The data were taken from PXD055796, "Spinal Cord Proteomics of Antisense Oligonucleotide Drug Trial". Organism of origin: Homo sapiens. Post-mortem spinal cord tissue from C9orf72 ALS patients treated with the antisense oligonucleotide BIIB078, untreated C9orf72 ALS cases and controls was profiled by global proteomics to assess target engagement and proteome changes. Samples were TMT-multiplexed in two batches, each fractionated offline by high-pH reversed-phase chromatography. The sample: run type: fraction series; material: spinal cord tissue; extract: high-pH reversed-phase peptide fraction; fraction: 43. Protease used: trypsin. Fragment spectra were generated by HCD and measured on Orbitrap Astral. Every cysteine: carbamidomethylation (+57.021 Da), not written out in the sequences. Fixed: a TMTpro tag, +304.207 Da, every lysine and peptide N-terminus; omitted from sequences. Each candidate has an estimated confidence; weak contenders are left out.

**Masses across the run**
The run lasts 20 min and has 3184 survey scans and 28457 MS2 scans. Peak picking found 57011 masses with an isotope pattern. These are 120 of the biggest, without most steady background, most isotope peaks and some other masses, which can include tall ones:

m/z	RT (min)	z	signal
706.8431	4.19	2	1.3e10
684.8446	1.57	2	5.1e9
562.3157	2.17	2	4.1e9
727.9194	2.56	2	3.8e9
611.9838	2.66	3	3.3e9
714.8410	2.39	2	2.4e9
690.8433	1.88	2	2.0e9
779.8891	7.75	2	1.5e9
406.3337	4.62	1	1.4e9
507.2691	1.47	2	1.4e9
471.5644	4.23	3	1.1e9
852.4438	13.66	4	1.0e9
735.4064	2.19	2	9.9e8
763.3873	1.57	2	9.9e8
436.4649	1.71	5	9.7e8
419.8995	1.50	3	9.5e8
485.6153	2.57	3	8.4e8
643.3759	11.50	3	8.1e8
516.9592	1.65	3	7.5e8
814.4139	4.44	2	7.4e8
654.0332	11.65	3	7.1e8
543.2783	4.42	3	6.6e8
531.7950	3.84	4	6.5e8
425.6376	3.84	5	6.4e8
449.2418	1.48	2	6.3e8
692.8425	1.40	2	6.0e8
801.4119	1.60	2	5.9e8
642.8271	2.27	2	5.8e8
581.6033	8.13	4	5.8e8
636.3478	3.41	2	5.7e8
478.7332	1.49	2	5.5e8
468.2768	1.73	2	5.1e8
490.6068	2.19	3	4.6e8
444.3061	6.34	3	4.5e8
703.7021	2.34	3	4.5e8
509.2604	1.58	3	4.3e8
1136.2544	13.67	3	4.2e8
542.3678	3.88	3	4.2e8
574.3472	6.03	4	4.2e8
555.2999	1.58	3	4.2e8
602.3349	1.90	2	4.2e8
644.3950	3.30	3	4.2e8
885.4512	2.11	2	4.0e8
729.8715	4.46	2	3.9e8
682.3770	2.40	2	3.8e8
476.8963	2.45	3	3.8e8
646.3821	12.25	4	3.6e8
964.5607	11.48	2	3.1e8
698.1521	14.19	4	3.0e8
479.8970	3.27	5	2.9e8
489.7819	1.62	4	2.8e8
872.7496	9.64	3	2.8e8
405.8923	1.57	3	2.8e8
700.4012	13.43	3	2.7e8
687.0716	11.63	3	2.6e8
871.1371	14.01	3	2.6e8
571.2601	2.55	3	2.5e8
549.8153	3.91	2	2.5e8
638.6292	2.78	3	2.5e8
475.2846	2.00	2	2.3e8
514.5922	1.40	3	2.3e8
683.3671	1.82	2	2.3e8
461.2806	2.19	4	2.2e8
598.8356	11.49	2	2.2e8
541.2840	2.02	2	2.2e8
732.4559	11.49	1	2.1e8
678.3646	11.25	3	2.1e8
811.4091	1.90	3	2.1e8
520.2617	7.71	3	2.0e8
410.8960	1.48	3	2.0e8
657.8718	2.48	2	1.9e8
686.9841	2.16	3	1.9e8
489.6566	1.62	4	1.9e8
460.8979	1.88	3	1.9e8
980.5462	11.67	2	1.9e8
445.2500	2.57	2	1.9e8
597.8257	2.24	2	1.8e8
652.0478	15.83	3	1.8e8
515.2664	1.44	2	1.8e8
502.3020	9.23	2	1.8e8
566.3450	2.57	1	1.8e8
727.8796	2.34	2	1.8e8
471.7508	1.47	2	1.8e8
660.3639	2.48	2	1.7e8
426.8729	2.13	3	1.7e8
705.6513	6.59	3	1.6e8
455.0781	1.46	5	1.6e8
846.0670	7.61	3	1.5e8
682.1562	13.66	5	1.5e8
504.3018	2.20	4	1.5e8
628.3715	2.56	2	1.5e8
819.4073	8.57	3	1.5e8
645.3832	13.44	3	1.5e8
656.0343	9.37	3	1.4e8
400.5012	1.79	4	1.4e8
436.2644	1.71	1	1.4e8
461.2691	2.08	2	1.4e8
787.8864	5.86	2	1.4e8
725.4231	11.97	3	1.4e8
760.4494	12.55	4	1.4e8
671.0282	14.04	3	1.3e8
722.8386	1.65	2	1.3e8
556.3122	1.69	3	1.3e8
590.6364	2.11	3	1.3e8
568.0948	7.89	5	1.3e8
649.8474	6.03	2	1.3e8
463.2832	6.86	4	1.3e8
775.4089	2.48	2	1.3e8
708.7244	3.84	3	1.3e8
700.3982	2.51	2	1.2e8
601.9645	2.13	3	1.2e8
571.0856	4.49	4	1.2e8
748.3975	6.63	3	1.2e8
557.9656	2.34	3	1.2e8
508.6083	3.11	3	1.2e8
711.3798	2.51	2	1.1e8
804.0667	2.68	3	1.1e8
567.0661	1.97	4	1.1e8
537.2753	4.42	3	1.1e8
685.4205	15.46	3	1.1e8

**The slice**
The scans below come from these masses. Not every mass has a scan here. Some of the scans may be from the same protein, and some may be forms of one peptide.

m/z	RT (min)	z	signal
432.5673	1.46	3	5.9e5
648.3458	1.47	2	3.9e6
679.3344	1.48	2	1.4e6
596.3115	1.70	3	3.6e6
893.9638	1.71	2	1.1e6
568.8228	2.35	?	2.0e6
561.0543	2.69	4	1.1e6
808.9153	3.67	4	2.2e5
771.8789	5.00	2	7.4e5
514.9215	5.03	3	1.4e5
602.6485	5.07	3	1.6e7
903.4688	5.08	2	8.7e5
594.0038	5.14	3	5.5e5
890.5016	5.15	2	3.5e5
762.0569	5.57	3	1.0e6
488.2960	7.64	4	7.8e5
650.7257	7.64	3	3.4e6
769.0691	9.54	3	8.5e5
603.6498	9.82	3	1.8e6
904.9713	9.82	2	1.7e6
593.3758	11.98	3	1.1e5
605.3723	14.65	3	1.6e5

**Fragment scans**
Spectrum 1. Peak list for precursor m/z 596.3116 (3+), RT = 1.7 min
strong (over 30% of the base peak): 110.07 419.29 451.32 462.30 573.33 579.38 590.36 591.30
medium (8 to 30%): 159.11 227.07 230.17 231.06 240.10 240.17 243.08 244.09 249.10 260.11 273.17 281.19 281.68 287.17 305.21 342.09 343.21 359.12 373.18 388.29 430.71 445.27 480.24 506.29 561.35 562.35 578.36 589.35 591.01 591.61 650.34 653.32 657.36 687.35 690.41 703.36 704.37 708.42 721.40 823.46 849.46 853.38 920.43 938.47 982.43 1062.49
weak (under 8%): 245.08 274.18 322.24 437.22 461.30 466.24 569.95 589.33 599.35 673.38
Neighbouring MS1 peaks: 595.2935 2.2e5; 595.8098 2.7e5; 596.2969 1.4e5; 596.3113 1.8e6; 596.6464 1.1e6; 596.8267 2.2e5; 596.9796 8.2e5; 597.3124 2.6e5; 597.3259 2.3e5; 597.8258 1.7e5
Fragment ions:
ion	m/z
y1	451.32
y2	579.38
y3	708.42
y4	823.46
y5	938.47
b1	462.30
b2	590.36
b3	721.40
b4	849.46
y2-NH3	562.35
y2-NH3++	281.68
y3-H2O	690.41
b2-NH3	573.33
b2-NH3++	287.17
b3-NH3	704.37
b6-NH3	1062.49
int(DD)	231.06
int(QD)	244.09
int(DE)	245.08
int(QM)	260.11
int(QDD)	359.12
intact tag	305.21
Match: R[+0.9840]QMQDDEQK
Match confidence: 90%

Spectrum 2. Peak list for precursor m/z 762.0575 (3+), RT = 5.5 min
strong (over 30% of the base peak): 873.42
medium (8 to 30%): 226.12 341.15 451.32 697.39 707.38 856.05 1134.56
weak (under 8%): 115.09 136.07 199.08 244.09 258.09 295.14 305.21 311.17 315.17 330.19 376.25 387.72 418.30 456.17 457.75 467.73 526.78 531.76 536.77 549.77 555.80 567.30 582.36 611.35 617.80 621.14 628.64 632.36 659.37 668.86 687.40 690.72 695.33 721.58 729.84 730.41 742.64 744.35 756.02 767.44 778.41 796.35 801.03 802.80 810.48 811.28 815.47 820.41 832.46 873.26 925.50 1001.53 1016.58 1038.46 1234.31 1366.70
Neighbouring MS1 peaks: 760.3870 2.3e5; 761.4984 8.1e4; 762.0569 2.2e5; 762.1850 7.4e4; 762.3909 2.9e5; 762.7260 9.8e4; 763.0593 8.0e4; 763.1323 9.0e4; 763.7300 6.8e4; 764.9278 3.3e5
Fragment ions:
ion	m/z
y1	451.32
y2	582.36
y3	697.39
y4	810.48
y5	925.50
b1	376.25
b4	659.37
b5	730.41
b9	1134.56
y7-NH3++	567.30
b8-H2O	1001.53
intact tag	305.21
Match: AGPEATTSDPQDLDMK
Match confidence: 99%

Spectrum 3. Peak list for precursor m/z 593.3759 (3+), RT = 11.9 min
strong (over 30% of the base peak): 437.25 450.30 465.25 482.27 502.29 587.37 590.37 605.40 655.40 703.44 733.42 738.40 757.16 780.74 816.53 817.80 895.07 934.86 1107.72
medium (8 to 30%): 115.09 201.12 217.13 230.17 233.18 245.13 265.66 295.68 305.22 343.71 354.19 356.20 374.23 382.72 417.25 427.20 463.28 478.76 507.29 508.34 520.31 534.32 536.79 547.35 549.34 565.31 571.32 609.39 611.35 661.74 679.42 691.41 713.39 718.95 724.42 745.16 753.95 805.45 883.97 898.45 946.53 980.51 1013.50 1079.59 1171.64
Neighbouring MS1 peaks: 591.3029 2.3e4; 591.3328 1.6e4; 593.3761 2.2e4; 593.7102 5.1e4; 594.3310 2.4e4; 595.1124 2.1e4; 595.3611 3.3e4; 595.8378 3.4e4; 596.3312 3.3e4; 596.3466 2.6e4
Fragment ions:
ion	m/z
y2	508.34
y3	605.40
b2	590.37
b2++	295.68
b3	703.44
b4	816.53
b7++	587.37
b3-NH3++	343.71
b9-H2O++	655.40
intact tag	305.22
Match: QR[+0.9840]IIPFLPGK
Match confidence: 90%

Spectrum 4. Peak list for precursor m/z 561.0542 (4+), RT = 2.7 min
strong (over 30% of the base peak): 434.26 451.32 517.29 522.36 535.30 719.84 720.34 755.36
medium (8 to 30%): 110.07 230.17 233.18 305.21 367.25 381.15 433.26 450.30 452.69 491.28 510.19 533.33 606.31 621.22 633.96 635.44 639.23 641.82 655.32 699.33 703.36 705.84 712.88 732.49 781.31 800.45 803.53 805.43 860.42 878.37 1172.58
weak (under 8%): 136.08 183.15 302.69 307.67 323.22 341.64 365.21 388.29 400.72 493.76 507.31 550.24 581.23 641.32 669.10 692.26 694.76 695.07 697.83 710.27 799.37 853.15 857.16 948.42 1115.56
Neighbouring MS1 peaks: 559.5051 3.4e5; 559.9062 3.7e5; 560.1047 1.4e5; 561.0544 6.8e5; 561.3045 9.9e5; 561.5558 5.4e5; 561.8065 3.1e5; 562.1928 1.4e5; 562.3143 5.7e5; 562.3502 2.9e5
Fragment ions:
ion	m/z
y1	451.32
y2	522.36
y3	635.44
y4	732.49
y5	803.53
y13++	805.43
b1	434.26
b2	535.30
b5	800.45
b8	1115.56
b9	1172.58
b10++	655.32
b11++	719.84
b12++	755.36
b14++	860.42
y11-NH3++	712.88
b2-H2O	517.29
a2	507.31
int(GEGH)	381.15
imm H	110.07
intact tag	305.21
b11++ M+1	720.34
Match: ETPPAEGEGHEAPIAK
Match confidence: 99%

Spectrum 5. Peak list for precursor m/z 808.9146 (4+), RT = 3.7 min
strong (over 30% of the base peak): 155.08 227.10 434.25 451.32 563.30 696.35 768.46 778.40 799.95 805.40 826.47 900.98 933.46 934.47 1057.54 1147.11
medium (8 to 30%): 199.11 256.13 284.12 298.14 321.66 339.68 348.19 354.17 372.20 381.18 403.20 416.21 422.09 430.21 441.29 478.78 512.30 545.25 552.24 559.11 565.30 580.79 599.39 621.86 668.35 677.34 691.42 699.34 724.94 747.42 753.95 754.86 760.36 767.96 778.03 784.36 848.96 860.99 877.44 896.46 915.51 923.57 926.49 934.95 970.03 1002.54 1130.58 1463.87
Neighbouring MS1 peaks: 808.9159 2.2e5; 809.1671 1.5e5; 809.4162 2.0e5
Fragment ions:
ion	m/z
y1	451.32
y8++	799.95
y10++	900.98
y12+++	668.35
b1	434.25
b2	563.30
b3	677.34
b4	805.40
b6	933.46
y9-NH3++	848.96
int(GPE)	284.12
int(PEA)	298.14
int(QAGP)	354.17
Match: EENQAGPEATTSDPQDLDM[+15.9949]KK
Match confidence: 90%

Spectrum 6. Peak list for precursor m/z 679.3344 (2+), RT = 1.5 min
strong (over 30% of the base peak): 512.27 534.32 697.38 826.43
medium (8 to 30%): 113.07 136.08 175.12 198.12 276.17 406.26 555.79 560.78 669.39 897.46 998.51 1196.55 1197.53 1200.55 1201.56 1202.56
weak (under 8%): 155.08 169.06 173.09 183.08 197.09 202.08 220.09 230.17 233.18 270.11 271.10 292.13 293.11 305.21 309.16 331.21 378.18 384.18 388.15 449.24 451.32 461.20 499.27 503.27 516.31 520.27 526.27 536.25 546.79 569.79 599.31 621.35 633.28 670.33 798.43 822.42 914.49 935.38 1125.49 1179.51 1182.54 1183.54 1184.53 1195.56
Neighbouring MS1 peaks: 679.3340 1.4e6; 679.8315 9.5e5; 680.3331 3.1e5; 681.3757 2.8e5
Fragment ions:
ion	m/z
y1	175.12
y2	276.17
y4	536.25
b1	406.26
b2	534.32
b3	621.35
b5	822.42
b8	1183.54
y8-NH3	935.38
b2-H2O	516.31
p-H2O++	670.33
intact tag	305.21
Match: TQSSNMETR
Match confidence: 65%

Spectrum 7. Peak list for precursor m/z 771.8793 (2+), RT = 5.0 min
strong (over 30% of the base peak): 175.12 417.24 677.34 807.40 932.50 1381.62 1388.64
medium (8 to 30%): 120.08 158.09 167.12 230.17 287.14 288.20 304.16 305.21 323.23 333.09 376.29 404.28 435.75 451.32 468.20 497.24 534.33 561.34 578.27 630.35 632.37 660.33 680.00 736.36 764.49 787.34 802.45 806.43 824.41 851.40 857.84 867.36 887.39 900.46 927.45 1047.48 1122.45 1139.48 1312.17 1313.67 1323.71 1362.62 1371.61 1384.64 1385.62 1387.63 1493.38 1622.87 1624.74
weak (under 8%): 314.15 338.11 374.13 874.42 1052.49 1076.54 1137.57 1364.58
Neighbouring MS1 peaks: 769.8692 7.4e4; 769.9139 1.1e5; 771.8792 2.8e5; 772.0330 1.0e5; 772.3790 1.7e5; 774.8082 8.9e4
Fragment ions:
ion	m/z
y1	175.12
y2	304.16
y3	417.24
y5	660.33
y6	807.40
y9	1139.48
b1	404.28
b4	736.36
y1-NH3	158.09
y2-NH3	287.14
y9-NH3	1122.45
a1	376.29
int(CGD)	333.09
imm F	120.08
intact tag	305.21
Match: VCGDFQDIER
Match confidence: 99%

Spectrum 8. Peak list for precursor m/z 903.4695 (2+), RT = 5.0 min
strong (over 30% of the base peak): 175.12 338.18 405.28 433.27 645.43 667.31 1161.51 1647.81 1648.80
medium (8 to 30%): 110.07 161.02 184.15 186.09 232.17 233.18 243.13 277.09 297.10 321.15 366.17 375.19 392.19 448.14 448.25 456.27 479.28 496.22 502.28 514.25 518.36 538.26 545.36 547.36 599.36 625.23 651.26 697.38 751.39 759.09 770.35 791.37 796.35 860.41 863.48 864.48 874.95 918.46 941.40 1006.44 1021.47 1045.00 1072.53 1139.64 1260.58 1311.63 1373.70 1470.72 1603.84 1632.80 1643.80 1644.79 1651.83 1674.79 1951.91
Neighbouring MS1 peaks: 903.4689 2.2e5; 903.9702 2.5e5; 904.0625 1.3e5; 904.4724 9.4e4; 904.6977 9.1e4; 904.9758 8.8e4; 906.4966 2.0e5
Fragment ions:
ion	m/z
y1	175.12
y2	338.18
y4	538.26
y5	667.31
y9	1161.51
y10	1260.58
b1	433.27
b3	645.43
b7	1139.64
y2-NH3	321.15
y8-H2O	1006.44
a1	405.28
a2	518.36
int(EL)	243.13
int(VHE)	366.17
imm H	110.07
Match: QLVHELDEAEYR
Match confidence: 99%

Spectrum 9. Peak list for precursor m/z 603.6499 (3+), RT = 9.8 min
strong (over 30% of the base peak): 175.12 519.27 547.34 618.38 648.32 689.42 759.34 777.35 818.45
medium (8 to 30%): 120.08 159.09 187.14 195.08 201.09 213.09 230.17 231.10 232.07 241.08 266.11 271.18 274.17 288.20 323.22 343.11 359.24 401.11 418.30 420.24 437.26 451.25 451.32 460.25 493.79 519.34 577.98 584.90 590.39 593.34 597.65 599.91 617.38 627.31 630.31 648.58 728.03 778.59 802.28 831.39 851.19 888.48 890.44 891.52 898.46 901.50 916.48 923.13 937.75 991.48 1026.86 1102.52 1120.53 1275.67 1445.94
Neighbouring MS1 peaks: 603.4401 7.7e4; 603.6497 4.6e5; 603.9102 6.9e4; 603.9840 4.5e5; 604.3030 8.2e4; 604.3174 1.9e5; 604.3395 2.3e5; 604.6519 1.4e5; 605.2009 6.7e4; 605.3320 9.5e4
Fragment ions:
ion	m/z
y1	175.12
y2	288.20
y3	359.24
y4	519.27
y5	648.32
y6	777.35
y7	890.44
y8	991.48
y9	1120.53
b1	418.30
b2	547.34
b3	618.38
b4	689.42
b5	818.45
y2-NH3	271.18
y5-H2O	630.31
y6-H2O	759.34
y9-H2O	1102.52
b6-H2O	901.50
a3	590.39
p-H2O+++	597.65
int(EA)	201.09
int(ET-H2O)	213.09
int(ET)	231.10
int(CA)	232.07
Match: LEAAETLEECALR
Match confidence: 99%

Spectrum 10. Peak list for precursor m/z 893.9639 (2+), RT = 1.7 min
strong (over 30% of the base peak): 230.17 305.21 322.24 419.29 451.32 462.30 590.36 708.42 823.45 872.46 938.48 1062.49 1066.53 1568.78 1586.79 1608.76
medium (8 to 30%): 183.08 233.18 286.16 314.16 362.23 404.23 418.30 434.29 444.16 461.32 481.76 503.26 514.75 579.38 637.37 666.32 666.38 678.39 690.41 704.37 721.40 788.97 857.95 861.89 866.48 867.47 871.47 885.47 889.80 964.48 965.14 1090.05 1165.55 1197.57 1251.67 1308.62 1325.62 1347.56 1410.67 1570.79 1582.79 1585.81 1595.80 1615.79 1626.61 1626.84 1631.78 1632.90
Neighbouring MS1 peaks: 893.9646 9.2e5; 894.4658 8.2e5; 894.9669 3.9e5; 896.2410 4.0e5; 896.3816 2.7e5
The same neutral mass as scan 1, in a different charge state and at about the same time. Shared peaks include that scan's b1, b2, b3, y1, y2, y3, y4 and y5.
Fragment ions:
ion	m/z
y1	451.32
y2	579.38
y3	708.42
y4	823.45
y5	938.48
y6	1066.53
y7	1197.57
y8	1325.62
b1	462.30
b2	590.36
b3	721.40
b5	964.48
y1-NH3	434.29
y3-H2O	690.41
y8-NH3	1308.62
b3-NH3	704.37
b6-NH3	1062.49
p-NH3++	885.47
intact tag	305.21
Match: R[+0.9840]QMQDDEQK
Match confidence: 90%

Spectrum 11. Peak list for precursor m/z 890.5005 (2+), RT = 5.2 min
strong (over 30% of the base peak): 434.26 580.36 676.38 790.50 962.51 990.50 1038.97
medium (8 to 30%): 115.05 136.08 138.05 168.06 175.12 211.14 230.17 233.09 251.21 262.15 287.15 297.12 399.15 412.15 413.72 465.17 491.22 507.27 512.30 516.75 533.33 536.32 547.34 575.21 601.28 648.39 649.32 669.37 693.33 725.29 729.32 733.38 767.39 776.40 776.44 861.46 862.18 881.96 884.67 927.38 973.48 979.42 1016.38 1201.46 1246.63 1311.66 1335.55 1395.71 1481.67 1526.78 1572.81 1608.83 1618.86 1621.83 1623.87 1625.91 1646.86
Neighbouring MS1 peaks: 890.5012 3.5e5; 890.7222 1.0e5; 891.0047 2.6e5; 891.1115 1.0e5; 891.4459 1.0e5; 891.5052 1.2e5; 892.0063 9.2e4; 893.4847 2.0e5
Fragment ions:
ion	m/z
y2	580.36
y4	790.50
b1	434.26
b2	547.34
b3	676.38
b5	861.46
b6	990.50
b6-NH3	973.48
b9-H2O	1311.66
a3	648.39
a6	962.51
Match: ELEQGEPLEK
Match confidence: 98%

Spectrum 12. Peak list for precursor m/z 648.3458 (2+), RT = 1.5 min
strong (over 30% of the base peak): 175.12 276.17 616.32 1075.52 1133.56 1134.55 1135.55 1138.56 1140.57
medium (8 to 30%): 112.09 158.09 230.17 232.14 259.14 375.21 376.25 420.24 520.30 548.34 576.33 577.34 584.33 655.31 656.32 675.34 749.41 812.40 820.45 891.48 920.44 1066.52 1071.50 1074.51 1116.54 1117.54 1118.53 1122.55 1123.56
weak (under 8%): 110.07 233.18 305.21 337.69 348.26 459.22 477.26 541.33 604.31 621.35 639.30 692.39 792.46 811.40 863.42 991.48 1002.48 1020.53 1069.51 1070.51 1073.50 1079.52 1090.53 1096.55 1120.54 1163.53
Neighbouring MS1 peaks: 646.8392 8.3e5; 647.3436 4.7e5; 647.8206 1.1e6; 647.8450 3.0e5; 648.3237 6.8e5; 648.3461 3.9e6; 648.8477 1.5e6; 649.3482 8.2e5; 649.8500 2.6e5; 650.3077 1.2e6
Fragment ions:
ion	m/z
y1	175.12
y2	276.17
y6	604.31
y7	675.34
y9	863.42
y10	920.44
b1	376.25
b3	520.30
b4	621.35
b5	692.39
b6	749.41
b7	820.45
b8	891.48
b9	1020.53
y1-NH3	158.09
y2-NH3	259.14
y4-NH3	459.22
a1	348.26
imm R-NH3	112.09
intact tag	305.21
Match: AGSTAGAAETR
Match confidence: 99%

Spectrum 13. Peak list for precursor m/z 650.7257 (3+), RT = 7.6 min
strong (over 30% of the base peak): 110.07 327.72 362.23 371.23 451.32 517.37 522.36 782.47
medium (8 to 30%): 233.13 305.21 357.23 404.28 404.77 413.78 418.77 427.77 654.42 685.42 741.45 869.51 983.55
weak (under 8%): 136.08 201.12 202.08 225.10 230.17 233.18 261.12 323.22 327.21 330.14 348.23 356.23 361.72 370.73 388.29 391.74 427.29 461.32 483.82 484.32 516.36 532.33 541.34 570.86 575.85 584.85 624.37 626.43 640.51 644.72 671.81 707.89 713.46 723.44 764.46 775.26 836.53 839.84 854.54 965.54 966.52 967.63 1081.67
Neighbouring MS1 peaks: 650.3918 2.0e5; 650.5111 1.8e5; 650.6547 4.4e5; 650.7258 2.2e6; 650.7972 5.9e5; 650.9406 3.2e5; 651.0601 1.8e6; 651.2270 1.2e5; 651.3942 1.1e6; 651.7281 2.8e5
Fragment ions:
ion	m/z
y1	451.32
y2	522.36
y3	685.42
y4	782.47
y4++	391.74
y5	869.51
y6	983.55
b1	404.28
b2	517.37
b3	654.42
b3++	327.72
b4	741.45
b4++	371.23
b5	854.54
b5++	427.77
b6	967.63
b6++	484.32
b7	1081.67
b7++	541.34
b8++	584.85
y4-H2O	764.46
y6-H2O	965.54
y6-NH3	966.52
b4-H2O	723.44
b4-H2O++	362.23
b5-H2O	836.53
b5-H2O++	418.77
b7-H2O++	532.33
b8-H2O++	575.85
b9-H2O++	624.37
a3	626.43
a4	713.46
p-H2O+++	644.72
int(SI)	201.12
int(NS)	202.08
int(HS)	225.10
int(PY-CO)	233.13
int(PY)	261.12
imm H	110.07
imm Y	136.08
intact tag	305.21
Match: VIHSILNSPYAK
Match confidence: 99%

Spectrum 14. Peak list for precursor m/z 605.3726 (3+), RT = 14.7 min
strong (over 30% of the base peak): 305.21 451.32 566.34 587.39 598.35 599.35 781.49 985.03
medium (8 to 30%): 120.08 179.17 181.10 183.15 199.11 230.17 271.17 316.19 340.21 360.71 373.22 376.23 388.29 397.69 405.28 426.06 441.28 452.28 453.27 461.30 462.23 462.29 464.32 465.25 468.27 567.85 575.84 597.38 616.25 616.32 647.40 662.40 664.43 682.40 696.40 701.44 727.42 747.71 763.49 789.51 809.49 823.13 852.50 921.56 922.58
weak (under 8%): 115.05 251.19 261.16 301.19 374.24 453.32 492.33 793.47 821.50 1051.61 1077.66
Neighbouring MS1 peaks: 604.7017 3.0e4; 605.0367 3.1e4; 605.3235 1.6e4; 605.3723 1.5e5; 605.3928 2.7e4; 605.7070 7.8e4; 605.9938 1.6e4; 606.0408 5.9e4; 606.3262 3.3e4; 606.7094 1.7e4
Fragment ions:
ion	m/z
y3	664.43
y4	763.49
b1	452.28
b2	599.35
b3	696.40
b4	809.49
b5	922.58
b6	1051.61
y3-NH3	647.40
a4	781.49
imm F	120.08
intact tag	305.21
Match: FFPLIEVNKV
Match confidence: 99%

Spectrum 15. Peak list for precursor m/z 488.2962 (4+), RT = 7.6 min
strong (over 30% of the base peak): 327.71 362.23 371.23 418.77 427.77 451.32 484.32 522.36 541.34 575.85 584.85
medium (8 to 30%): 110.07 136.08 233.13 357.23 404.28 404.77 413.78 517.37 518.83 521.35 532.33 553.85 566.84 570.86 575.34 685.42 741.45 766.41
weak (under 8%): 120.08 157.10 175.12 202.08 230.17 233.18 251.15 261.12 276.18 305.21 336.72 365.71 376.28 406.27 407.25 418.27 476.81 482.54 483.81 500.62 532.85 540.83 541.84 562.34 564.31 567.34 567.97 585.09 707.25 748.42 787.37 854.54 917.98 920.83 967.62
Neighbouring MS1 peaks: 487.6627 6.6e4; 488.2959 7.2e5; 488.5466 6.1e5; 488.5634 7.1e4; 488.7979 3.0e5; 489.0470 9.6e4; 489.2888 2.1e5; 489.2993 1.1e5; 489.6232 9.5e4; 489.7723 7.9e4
Same neutral mass as scan 13, in a different charge state and at about the same time. Shared peaks include that scan's b5++, b6, b6++, b7++, b8++, y1, y2 and y3.
Fragment ions:
ion	m/z
y1	451.32
y2	522.36
y3	685.42
b1	404.28
b2	517.37
b3++	327.71
b4	741.45
b4++	371.23
b5	854.54
b5++	427.77
b6	967.62
b6++	484.32
b7++	541.34
b8++	584.85
b4-H2O++	362.23
b5-H2O++	418.77
b7-H2O++	532.33
b8-H2O++	575.85
a1	376.28
int(NS)	202.08
int(PY-CO)	233.13
int(IH)	251.15
int(PY)	261.12
imm H	110.07
imm Y	136.08
intact tag	305.21
Match: VIHSILNSPYAK
Match confidence: 99%

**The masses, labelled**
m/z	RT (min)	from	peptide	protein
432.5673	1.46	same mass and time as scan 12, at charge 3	AGSTAGAAETR	PALM
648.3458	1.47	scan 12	AGSTAGAAETR	PALM
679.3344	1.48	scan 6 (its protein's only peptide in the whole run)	TQSSNMETR (uncertain)	ELMO2, if the peptide is right (rests on one peptide)
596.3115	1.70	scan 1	R[+0.9840]QMQDDEQK	PALM
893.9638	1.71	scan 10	R[+0.9840]QMQDDEQK	PALM
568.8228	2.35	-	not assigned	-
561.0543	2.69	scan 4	ETPPAEGEGHEAPIAK	SH3PXD2A
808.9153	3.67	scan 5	EENQAGPEATTSDPQDLDM[+15.9949]KK	PALM
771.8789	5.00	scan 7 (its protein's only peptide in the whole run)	VCGDFQDIER	DTX3L (rests on one peptide)
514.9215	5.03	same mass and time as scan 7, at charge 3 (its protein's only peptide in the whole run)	VCGDFQDIER	DTX3L (rests on one peptide)
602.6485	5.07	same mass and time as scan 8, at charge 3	QLVHELDEAEYR	PSME1
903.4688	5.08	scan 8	QLVHELDEAEYR	PSME1
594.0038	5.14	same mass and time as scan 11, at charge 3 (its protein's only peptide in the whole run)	ELEQGEPLEK	FERMT1 (rests on one peptide)
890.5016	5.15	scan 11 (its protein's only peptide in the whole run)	ELEQGEPLEK	FERMT1 (rests on one peptide)
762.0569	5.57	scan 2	AGPEATTSDPQDLDMK	PALM
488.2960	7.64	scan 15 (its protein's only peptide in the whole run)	VIHSILNSPYAK	TUBG2 (or a close relative) (rests on one peptide)
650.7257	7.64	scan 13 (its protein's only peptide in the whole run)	VIHSILNSPYAK	TUBG2 (or a close relative) (rests on one peptide)
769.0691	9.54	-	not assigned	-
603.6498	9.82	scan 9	LEAAETLEECALR	KLC4
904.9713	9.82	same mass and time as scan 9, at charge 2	LEAAETLEECALR	KLC4
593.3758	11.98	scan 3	QR[+0.9840]IIPFLPGK	SH3PXD2A (or a close relative)
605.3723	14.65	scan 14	FFPLIEVNKV	RPA1

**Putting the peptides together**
- Scans 1, 2, 5, 10 and 12: 4 peptides of Paralemmin-1 (PALM, O75781). These scans cover residues 72-80, 247-257 and 358-378 of its 387 residues.
- Scans 3 and 4: 2 peptides of SH3 and PX domain-containing protein 2A (SH3PXD2A, Q5TCZ1). These scans cover residues 69-78 and 360-375 of its 1133 residues. 1 of the peptides could also come from a close relative.